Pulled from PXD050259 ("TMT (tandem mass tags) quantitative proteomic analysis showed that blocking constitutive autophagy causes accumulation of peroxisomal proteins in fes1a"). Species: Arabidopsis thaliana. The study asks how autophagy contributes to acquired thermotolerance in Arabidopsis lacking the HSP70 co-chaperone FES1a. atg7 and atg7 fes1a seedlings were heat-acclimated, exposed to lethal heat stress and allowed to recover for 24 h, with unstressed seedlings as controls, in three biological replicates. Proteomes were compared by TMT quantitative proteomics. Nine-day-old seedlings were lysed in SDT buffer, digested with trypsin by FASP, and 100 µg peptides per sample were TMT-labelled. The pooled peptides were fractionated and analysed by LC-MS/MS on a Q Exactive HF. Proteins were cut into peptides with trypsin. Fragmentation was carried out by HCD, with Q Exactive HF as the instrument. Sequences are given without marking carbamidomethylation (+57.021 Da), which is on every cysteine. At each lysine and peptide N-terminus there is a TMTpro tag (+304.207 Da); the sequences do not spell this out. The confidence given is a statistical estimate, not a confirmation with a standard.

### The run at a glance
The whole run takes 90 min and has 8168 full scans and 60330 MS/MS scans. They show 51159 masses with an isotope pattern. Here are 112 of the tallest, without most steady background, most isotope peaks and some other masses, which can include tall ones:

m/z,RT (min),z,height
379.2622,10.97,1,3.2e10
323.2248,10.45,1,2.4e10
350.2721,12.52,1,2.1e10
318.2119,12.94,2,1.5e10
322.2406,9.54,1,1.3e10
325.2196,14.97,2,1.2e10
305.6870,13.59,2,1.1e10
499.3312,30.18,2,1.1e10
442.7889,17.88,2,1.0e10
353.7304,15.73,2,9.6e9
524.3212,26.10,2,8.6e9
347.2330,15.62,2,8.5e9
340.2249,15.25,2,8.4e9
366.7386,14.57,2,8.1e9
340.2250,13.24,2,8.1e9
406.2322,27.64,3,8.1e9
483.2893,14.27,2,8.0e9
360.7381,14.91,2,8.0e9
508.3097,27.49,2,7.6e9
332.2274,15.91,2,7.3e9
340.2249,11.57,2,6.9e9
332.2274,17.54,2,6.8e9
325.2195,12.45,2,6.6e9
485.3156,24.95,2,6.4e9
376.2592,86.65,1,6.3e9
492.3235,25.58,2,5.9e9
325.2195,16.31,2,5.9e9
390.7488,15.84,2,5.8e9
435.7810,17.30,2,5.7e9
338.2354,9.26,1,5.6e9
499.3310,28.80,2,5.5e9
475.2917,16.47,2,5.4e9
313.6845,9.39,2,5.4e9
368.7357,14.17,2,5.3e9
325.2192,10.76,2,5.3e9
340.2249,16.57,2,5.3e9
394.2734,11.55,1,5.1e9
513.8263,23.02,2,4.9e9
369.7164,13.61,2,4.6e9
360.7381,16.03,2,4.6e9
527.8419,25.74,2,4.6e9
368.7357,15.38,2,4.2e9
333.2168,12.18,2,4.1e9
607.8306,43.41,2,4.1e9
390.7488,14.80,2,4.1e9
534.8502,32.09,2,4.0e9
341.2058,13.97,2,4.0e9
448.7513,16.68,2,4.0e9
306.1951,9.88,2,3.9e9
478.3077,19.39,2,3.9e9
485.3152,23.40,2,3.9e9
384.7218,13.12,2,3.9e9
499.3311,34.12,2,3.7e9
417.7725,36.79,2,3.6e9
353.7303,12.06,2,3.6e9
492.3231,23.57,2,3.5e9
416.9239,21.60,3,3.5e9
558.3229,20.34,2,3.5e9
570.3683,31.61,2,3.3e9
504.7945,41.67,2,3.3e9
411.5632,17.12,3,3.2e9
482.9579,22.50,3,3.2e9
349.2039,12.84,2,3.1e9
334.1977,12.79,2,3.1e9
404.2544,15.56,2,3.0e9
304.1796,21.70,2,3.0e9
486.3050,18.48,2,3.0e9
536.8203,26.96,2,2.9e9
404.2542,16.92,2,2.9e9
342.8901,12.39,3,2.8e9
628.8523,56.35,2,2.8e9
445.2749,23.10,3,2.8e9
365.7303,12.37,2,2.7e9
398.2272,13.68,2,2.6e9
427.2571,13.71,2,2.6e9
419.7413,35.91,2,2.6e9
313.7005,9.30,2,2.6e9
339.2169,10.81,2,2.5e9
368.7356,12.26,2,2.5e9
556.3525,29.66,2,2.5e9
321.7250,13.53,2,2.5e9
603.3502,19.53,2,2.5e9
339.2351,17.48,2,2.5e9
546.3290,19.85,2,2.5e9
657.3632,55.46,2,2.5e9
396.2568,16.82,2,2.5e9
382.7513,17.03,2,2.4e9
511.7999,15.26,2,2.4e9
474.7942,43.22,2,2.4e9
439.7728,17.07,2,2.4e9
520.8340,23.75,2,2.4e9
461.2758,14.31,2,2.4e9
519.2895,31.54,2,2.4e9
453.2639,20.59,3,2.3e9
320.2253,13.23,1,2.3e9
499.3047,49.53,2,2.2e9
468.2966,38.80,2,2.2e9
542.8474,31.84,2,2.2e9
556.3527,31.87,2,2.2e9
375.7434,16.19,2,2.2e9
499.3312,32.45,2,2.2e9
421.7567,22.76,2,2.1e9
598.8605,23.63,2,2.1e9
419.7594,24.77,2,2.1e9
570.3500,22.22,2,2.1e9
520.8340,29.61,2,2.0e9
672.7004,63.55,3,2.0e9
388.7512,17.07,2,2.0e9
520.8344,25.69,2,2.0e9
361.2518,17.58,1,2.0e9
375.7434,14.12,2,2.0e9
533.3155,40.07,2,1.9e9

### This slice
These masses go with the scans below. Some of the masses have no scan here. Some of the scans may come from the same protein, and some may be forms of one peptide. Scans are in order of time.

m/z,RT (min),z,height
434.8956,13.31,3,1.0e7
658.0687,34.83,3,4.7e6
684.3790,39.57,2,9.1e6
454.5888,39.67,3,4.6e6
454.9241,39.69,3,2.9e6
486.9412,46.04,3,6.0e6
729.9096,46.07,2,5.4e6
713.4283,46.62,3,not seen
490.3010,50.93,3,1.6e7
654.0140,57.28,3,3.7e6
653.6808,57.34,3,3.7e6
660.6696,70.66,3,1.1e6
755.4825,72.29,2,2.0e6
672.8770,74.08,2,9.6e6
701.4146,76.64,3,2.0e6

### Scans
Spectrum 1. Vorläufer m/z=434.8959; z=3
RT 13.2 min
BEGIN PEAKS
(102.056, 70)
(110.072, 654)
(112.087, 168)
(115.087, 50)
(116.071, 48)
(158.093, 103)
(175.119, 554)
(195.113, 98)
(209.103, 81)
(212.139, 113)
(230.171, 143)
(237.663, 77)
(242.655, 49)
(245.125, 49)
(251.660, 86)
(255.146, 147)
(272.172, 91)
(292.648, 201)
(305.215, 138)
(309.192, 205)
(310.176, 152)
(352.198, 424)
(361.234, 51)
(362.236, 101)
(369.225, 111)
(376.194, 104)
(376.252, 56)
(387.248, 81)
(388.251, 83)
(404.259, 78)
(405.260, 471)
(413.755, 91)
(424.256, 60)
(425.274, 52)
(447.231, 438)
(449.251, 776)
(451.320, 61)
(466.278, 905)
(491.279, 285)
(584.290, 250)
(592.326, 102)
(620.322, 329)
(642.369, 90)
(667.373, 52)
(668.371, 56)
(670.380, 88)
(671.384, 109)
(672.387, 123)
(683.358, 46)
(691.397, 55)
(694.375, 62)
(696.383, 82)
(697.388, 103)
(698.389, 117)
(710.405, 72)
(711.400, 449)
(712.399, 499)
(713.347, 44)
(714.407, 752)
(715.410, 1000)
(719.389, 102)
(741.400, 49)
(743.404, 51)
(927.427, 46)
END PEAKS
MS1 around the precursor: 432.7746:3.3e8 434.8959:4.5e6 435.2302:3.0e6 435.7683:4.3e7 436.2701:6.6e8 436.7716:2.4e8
Labelled peaks:
- imm. E, 102.06
- imm. H, 110.07
- imm. R-NH3, 112.09
- y1-NH3, 158.09
- y1, 175.12
- y2-NH3, 245.13
- y5++, 292.65
- whole tag, 305.22
- y3, 376.19
- b1, 376.25
- y4, 447.23
- b2, 491.28
- y5, 584.29
- a3, 592.33
- b3, 620.32
- y6, 683.36
- a4, 691.40
- b4, 719.39
- y8, 927.43
Likeliest peptide: ADEVHANSR
Assignment confidence: confident, 99%

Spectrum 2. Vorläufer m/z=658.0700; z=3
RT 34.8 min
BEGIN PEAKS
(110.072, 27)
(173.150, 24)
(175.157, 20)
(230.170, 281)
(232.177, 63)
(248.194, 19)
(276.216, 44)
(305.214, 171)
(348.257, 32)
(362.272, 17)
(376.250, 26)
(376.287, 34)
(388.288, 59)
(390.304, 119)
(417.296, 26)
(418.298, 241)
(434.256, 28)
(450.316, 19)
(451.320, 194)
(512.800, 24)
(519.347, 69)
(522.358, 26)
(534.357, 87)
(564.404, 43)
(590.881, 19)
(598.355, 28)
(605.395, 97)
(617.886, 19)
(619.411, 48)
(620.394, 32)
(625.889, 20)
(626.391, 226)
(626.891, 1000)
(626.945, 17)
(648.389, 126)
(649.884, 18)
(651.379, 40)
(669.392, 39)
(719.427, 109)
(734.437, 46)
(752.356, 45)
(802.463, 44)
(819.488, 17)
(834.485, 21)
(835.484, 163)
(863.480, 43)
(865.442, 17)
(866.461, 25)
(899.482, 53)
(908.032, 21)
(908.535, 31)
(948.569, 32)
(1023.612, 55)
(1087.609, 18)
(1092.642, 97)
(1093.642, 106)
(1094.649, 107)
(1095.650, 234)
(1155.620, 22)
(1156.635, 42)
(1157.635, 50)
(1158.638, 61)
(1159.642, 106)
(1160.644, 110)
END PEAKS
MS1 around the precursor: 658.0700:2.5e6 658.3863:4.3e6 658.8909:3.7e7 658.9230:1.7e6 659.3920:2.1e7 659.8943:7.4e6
Labelled peaks:
- whole tag, 305.21
- b1, 434.26
- y1, 451.32
- a2, 519.35
- y2, 522.36
- y3, 619.41
- y7-NH3++, 669.39
Likeliest peptide: EIAESSKPAK
Assignment confidence: tentative, 50%
Runners-up: other, tentative, 50%

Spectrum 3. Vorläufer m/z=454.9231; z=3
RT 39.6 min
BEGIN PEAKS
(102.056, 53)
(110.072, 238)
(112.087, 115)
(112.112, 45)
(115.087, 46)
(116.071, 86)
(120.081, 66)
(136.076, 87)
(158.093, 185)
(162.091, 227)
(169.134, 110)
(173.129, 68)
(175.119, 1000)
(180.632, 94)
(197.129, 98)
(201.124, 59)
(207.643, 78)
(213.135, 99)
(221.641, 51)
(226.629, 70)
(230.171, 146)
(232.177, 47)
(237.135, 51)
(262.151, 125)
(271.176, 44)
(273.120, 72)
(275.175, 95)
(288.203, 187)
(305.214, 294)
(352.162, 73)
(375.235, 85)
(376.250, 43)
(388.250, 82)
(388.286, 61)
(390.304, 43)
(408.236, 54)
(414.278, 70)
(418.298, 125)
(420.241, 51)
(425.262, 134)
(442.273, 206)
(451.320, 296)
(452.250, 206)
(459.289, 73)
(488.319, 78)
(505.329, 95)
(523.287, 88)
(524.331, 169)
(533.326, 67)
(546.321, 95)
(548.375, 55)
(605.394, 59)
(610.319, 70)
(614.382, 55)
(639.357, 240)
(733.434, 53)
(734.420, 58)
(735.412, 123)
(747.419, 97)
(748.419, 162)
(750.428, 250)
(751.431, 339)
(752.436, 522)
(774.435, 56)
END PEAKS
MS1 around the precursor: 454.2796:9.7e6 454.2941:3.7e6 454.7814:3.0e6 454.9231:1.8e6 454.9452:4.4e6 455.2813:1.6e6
Labelled peaks:
- imm. H, 110.07
- imm. R-NH3, 112.09
- y1-NH3, 158.09
- internal SI-CO, 173.13
- y1, 175.12
- internal SI, 201.12
- y3++, 213.14
- internal VH, 237.14
- y2-NH3, 271.18
- y2, 288.20
- whole tag, 305.21
- internal DVH, 352.16
- y3-NH3, 408.24
- y7++, 420.24
- y3, 425.26
- b1, 452.25
- b2-CH4SO, 459.29
- b2, 523.29
- y4, 524.33
- b3-CH4SO, 546.32
- b3, 610.32
- y5, 639.36
- y6-NH3, 735.41
- y6, 752.44
- b5-CH4SO, 774.44
Likeliest peptide: M(ox)ASIDVHLR at M+1
Assignment confidence: confident, 99%

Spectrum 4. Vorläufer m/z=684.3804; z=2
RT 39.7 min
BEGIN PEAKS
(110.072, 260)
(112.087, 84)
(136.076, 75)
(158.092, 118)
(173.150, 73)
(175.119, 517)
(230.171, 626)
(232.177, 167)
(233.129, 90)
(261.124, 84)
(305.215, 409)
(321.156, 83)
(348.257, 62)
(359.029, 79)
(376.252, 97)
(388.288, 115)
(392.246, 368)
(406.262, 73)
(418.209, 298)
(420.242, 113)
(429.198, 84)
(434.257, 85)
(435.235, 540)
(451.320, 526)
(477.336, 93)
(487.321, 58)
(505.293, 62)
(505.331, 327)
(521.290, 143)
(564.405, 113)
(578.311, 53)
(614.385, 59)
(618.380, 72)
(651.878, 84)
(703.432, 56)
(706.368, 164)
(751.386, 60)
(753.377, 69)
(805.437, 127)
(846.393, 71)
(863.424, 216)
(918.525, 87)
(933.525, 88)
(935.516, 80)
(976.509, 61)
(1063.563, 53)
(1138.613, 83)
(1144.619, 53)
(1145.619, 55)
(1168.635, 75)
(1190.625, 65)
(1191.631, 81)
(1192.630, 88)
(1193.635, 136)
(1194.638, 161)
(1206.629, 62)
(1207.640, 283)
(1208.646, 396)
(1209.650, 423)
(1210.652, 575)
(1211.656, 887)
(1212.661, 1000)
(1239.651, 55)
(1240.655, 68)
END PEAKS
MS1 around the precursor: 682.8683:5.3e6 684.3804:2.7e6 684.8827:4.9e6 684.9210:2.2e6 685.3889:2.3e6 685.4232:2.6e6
Labelled peaks:
- imm. R-NH3, 112.09
- imm. Y, 136.08
- y1-NH3, 158.09
- y1, 175.12
- whole tag, 305.22
- y2-NH3, 321.16
- b1, 392.25
- y3-NH3, 418.21
- internal PTTE, 429.20
- y3, 435.24
- a2, 477.34
- b2-H2O, 487.32
- b2, 505.33
- b4, 703.43
- y7-NH3, 846.39
- y7, 863.42
- b6, 933.53
- y8, 976.51
- b8, 1193.64
- b8 iso1, 1194.64
Likeliest peptide: SIPTTEPYR
Assignment confidence: confident, 99%

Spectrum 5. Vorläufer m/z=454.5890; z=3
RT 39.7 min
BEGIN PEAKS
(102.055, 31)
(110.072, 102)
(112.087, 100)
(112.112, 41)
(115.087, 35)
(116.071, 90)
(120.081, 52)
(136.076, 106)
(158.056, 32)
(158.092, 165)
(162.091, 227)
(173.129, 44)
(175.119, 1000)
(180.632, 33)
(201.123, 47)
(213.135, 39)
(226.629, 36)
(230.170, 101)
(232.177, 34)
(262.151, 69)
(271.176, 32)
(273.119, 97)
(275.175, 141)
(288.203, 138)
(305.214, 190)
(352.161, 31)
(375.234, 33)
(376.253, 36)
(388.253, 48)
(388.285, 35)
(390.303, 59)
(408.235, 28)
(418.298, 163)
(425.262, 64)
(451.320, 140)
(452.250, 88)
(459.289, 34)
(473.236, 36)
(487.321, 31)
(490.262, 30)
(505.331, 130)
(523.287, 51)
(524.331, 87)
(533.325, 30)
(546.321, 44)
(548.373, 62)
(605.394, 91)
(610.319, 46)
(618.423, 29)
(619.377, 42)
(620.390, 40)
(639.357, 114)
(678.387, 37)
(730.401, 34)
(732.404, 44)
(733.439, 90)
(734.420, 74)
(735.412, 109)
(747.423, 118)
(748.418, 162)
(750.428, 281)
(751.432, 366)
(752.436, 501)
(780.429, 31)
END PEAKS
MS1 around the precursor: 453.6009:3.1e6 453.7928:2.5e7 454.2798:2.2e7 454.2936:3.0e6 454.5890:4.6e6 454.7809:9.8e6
Labelled peaks:
- imm. H, 110.07
- imm. R-NH3, 112.09
- y1-NH3, 158.09
- internal SI-CO, 173.13
- y1, 175.12
- internal SI, 201.12
- y3++, 213.14
- y2-NH3, 271.18
- y2, 288.20
- whole tag, 305.21
- internal DVH, 352.16
- y3-NH3, 408.24
- y3, 425.26
- b1, 452.25
- b2-CH4SO, 459.29
- b2, 523.29
- y4, 524.33
- b3-CH4SO, 546.32
- b3, 610.32
- y5, 639.36
- y6-NH3, 735.41
- y6, 752.44
Likeliest peptide: M(ox)ASIDVHLR
Assignment confidence: confident, 99%

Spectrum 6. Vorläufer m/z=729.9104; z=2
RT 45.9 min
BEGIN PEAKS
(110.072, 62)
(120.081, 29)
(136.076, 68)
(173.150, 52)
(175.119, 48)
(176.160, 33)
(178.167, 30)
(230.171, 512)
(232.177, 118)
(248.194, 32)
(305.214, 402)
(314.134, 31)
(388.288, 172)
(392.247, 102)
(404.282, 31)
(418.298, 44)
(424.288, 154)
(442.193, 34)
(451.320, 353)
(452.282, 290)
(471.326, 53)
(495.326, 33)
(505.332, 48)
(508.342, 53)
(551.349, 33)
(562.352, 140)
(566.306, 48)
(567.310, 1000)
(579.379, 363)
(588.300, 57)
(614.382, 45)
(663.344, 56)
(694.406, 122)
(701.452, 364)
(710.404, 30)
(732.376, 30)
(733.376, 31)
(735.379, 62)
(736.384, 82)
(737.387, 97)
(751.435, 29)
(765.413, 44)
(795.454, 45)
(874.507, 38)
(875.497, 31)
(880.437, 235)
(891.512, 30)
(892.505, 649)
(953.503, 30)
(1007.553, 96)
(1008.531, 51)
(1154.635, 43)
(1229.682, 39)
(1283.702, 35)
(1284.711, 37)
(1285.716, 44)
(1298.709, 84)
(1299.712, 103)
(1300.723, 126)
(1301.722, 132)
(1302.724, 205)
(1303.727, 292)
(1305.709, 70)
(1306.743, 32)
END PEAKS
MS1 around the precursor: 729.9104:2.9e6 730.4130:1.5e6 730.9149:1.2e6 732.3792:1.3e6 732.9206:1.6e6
Labelled peaks:
- imm. F, 120.08
- whole tag, 305.21
- internal DPT, 314.13
- a1, 424.29
- internal PTDQ, 442.19
- y1, 451.32
- b1, 452.28
- y2-NH3, 562.35
- b2, 567.31
- y2, 579.38
- y3, 694.41
- b4, 765.41
- y4, 795.45
- b5, 880.44
- y5, 892.51
Likeliest peptide: FDPTDQK
Assignment confidence: confident, 99%

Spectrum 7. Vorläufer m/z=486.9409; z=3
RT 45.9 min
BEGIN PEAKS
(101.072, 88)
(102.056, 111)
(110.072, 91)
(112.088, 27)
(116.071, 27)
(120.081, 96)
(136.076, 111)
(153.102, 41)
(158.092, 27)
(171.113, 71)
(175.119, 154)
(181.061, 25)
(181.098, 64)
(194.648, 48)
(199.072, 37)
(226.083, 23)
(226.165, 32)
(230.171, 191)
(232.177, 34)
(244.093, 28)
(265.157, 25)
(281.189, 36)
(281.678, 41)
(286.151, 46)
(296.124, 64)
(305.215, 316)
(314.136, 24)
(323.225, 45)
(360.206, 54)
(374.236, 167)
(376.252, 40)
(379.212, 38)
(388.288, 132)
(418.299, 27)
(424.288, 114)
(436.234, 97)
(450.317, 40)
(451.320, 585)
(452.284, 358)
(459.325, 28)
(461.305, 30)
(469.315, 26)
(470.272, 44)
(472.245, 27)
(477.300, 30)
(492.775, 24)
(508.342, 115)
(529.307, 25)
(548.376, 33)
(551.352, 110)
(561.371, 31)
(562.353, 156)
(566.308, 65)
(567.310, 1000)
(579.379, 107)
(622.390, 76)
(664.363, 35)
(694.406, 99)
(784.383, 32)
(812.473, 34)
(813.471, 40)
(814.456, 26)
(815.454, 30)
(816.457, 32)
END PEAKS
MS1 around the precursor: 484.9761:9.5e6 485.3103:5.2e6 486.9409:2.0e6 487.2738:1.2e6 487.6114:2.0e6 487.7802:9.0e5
The same neutral mass as scan 6, at another charge and at about the same time. The peaks in common include that scan's b1, b2, y1, y2 and y3.
Labelled peaks:
- imm. Q, 101.07
- imm. F, 120.08
- y1++, 226.17
- internal DQ, 244.09
- y2-NH3++, 281.68
- internal DPT-H2O, 296.12
- whole tag, 305.22
- internal DPT, 314.14
- a1, 424.29
- y1, 451.32
- b1, 452.28
- y2-H2O, 561.37
- y2-NH3, 562.35
- b2, 567.31
- y2, 579.38
- b3, 664.36
- y3, 694.41
Likeliest peptide: FDPTDQK
Assignment confidence: confident, 98%

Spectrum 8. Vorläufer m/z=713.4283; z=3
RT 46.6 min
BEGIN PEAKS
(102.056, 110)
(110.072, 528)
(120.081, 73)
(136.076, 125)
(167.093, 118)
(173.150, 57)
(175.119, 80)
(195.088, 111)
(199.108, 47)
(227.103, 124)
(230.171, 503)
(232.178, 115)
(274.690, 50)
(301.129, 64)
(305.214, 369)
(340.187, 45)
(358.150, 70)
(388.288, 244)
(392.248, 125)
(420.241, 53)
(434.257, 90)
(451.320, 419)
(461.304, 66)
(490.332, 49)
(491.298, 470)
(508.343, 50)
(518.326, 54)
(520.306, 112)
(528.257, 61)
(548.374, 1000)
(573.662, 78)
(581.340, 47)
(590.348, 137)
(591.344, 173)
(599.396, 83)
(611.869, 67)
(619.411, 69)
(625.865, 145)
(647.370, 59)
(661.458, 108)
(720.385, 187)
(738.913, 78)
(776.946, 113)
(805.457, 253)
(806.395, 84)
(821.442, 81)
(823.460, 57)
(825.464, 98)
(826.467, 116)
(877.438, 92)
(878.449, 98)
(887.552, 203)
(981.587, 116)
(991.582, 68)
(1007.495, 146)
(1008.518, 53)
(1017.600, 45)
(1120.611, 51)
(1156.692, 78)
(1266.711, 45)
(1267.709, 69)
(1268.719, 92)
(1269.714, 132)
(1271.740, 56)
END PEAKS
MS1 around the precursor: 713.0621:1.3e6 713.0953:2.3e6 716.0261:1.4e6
Labelled peaks:
- imm. E, 102.06
- y2++, 274.69
- whole tag, 305.21
- internal PEL, 340.19
- b1, 434.26
- y1, 451.32
- b3++, 491.30
- y2, 548.37
- b5-H2O++, 581.34
- b5++, 590.35
- b6++, 625.87
- y3, 661.46
- b8++, 738.91
- y5, 887.55
- b3, 981.59
- y8, 1156.69
Likeliest peptide: EKDPTAPELPK at M+1
Assignment confidence: confident, 99%

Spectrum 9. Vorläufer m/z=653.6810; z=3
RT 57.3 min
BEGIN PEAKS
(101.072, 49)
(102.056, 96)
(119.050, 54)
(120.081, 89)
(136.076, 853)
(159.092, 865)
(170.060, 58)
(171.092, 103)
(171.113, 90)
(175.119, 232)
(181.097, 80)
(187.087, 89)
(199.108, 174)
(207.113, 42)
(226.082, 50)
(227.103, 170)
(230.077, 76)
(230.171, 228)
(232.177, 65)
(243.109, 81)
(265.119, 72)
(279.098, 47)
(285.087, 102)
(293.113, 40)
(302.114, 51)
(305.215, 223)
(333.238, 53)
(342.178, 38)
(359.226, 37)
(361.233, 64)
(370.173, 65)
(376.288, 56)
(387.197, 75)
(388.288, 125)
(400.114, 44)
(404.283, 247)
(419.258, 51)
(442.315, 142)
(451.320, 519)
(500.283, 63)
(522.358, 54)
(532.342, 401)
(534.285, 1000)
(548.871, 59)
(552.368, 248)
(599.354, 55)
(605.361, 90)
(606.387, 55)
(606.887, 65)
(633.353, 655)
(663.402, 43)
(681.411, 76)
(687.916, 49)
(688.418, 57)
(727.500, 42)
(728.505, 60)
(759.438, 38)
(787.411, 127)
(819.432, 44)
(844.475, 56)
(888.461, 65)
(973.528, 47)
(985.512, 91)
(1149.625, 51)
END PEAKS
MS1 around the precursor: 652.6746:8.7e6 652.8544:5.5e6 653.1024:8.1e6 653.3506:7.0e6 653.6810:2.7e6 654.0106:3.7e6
Labelled peaks:
- imm. Q, 101.07
- imm. E, 102.06
- y1, 175.12
- whole tag, 305.22
- y3-NH3, 370.17
- a1, 376.29
- y3, 387.20
- b1, 404.28
- y4, 500.28
- b2, 532.34
- y5, 599.35
- y7, 787.41
- y8, 888.46
- b6, 973.53
- y9, 985.51
Likeliest peptide: VQPTENPTGMVLPDR at M+1
Assignment confidence: fairly confident, 95%

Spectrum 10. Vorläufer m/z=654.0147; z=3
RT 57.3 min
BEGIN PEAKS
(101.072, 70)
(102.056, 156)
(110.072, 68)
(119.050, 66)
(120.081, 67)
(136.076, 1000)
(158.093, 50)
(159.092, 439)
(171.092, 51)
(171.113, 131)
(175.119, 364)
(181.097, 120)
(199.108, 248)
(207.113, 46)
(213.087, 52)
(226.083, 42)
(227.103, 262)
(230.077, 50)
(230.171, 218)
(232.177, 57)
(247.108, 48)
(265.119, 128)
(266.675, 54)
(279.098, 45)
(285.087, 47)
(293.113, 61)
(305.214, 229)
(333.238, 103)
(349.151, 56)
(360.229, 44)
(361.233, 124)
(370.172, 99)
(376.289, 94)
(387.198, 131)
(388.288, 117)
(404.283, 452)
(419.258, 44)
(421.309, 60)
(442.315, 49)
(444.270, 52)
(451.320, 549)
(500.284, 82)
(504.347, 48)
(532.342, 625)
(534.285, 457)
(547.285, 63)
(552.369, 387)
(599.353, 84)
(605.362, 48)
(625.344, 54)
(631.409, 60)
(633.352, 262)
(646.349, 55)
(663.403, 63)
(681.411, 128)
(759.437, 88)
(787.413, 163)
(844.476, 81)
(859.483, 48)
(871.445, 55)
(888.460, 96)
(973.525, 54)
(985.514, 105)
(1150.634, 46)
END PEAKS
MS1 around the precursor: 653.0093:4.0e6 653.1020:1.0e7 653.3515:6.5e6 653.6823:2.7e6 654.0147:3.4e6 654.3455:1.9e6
Labelled peaks:
- imm. Q, 101.07
- imm. E, 102.06
- y1-NH3, 158.09
- y1, 175.12
- whole tag, 305.21
- y3-NH3, 370.17
- a1, 376.29
- y3, 387.20
- b1, 404.28
- y4, 500.28
- a2, 504.35
- b2, 532.34
- y5, 599.35
- y7, 787.41
- b5, 859.48
- y8, 888.46
- b6, 973.53
- y9, 985.51
Likeliest peptide: VQPTENPTGMVLPDR at M+2
Assignment confidence: fairly confident, 90%
Runners-up: VQPTEN(deam)PTGMVLPDR at M+1, doubtful, 10%

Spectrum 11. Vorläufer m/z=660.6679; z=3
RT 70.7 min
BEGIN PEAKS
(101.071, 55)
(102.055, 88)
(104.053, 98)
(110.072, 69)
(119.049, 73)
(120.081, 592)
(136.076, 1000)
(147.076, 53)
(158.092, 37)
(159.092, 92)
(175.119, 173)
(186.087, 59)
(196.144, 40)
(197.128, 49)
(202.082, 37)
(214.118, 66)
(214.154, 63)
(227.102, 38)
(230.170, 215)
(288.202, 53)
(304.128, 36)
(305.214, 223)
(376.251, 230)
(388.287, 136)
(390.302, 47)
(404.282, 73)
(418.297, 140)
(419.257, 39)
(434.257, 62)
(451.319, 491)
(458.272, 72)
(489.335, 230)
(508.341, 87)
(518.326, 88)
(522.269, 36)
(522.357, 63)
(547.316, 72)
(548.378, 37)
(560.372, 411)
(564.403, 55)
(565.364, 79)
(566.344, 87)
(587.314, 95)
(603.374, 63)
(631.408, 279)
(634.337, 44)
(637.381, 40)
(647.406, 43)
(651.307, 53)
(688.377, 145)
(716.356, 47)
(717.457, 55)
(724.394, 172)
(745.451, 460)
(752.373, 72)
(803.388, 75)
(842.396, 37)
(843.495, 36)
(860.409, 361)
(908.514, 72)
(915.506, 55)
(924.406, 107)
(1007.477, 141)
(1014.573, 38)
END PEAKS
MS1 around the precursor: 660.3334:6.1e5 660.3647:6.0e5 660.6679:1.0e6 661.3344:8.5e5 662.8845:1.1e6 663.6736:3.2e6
Labelled peaks:
- imm. E, 102.06
- imm. M, 104.05
- imm. F, 120.08
- imm. Y, 136.08
- y1-NH3, 158.09
- y1, 175.12
- internal AN, 186.09
- y2, 288.20
- whole tag, 305.21
- b1, 376.25
- y4-CH4SO, 458.27
- b2, 489.34
- y4, 522.27
- b3, 560.37
- y5-CH4SO, 587.31
- b4, 631.41
- y5, 651.31
- y6-CH4SO, 716.36
- a5, 717.46
- b5, 745.45
- y7-CH4SO, 803.39
- y8-CH4SO, 860.41
- b6, 908.51
- y8, 924.41
- y9-CH4SO, 1007.48
Likeliest peptide: ALAANYFGSEESM(ox)LR at M+1
Assignment confidence: confident, 99%

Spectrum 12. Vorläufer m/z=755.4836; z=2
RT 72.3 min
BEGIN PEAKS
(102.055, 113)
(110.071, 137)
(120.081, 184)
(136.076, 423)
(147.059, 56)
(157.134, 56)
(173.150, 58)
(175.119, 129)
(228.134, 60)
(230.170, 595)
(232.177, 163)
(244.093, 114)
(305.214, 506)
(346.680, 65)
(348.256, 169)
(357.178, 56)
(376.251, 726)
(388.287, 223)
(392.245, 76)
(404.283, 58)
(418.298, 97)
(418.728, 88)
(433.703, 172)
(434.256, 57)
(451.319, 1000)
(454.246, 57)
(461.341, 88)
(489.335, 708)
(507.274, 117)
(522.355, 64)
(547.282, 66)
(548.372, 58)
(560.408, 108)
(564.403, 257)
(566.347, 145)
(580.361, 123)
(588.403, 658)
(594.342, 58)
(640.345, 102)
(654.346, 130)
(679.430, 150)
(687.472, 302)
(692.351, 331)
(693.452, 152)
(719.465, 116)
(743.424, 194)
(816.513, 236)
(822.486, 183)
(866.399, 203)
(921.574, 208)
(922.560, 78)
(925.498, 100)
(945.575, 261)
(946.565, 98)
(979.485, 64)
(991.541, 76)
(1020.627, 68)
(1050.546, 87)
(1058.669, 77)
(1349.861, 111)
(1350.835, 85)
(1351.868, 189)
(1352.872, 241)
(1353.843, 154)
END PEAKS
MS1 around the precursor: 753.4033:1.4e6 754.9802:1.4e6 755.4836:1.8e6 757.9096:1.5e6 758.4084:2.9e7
Labelled peaks:
- imm. E, 102.06
- whole tag, 305.21
- a1, 348.26
- b1, 376.25
- y1, 451.32
- a2, 461.34
- b2, 489.34
- a3, 560.41
- y2, 564.40
- b3, 588.40
- b4, 687.47
- y3, 693.45
- b5, 816.51
- y4, 822.49
- y6, 1020.63
Likeliest peptide: ALVVEELK at M+1
Assignment confidence: confident, 99%

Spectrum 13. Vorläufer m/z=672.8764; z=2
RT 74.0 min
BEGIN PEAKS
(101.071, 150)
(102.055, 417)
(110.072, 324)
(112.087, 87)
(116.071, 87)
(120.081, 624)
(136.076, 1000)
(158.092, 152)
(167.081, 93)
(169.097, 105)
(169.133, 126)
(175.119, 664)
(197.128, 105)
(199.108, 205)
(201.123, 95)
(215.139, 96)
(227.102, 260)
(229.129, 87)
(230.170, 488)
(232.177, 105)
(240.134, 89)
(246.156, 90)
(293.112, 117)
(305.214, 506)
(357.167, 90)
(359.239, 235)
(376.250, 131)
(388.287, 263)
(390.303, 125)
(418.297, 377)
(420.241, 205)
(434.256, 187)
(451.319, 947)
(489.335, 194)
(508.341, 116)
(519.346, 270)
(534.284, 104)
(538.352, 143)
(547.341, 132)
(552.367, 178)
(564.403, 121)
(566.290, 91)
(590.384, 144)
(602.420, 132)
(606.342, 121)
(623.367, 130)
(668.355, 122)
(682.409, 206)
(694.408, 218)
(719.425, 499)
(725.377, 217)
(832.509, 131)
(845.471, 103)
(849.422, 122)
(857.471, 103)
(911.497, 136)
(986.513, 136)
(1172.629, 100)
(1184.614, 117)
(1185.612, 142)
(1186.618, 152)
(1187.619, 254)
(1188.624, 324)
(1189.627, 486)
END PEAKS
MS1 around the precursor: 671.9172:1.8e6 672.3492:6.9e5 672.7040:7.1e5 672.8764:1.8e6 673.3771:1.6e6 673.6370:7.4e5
Labelled peaks:
- imm. E, 102.06
- imm. R-NH3, 112.09
- imm. F, 120.08
- imm. Y, 136.08
- y1-NH3, 158.09
- y1, 175.12
- y2-NH3, 229.13
- y2, 246.16
- whole tag, 305.21
- y3, 359.24
- b1, 434.26
- a2, 519.35
- b2, 547.34
- b3, 694.41
- b4, 857.47
- y7, 911.50
- b5, 986.51
Likeliest peptide: EIFYEIAR
Assignment confidence: confident, 99%

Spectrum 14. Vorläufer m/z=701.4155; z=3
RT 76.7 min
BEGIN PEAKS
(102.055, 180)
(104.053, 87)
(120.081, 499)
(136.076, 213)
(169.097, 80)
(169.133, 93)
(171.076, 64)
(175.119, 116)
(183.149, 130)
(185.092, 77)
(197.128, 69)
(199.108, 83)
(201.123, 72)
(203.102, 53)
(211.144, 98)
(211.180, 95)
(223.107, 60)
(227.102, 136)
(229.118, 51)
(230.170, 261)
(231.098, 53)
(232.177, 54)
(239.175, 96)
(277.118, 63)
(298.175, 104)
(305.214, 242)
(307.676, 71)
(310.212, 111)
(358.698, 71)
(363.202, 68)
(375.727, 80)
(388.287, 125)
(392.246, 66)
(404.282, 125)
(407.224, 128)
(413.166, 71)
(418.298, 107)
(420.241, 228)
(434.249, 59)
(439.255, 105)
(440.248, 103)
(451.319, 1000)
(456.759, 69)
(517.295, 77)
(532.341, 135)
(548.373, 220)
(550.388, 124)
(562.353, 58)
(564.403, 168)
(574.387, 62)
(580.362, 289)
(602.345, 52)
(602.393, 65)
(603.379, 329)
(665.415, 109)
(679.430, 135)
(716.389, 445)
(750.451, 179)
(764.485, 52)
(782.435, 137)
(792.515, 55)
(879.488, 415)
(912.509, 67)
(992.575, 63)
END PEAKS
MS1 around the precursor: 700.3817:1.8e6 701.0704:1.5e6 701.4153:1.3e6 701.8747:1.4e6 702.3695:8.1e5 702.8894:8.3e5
Labelled peaks:
- imm. E, 102.06
- whole tag, 305.21
- y1, 451.32
- y2, 550.39
- b3, 602.35
- y3, 665.42
- b4, 716.39
- y4, 764.49
- b6, 912.51
Likeliest peptide: PAENPVVVDLVDVK
Assignment confidence: confident, 99%

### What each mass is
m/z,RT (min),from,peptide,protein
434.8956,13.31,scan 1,ADEVHANSR,PPC1
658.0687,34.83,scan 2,EIAESSKPAK (only a guess),"PPC1, if the peptide is right"
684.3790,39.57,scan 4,SIPTTEPYR,PPC1
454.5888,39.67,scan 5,M(ox)ASIDVHLR,PPC1
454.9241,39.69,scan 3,M(ox)ASIDVHLR at M+1,PPC1
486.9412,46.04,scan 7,FDPTDQK,Auxin-responsive GH3 family protein (A0A178UKT2)
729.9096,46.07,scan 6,FDPTDQK,Auxin-responsive GH3 family protein (A0A178UKT2)
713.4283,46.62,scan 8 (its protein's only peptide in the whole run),EKDPTAPELPK at M+1,MFC19.17 (rests on one peptide)
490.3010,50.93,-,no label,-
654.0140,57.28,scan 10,VQPTENPTGMVLPDR at M+2,RABF2B
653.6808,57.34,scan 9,VQPTENPTGMVLPDR at M+1,RABF2B
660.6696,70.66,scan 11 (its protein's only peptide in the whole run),ALAANYFGSEESM(ox)LR at M+1,CLPD (rests on one peptide)
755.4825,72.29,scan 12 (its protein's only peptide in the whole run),ALVVEELK at M+1,CLPD (rests on one peptide)
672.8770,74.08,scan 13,EIFYEIAR,RABF2B
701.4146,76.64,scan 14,PAENPVVVDLVDVK,Auxin-responsive GH3 family protein (A0A178UKT2)

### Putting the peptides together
- Scans 1, 3, 4 and 5: 3 peptides of Phosphoenolpyruvate carboxylase 1 (PPC1, Q9MAH0). These scans cover residues 9-17, 339-347 and 360-368 of its 967 residues. Scan 2 may belong here too.
- Scans 6, 7 and 14: 2 peptides of Auxin-responsive GH3 family protein (AXX17_At5g12780, A0A178UKT2). These scans cover residues 83-89 and 450-463 of its 672 residues.
- Scans 9, 10 and 13: 2 peptides of Ras-related protein RABF2b (RABF2B, Q9SN68). These scans cover residues 162-169 and 174-188 of its 200 residues.
- Scans 11 and 12: 2 peptides of Chaperone protein ClpD, chloroplastic (CLPD, P42762). These scans cover residues 676-690 and 810-817 of its 945 residues.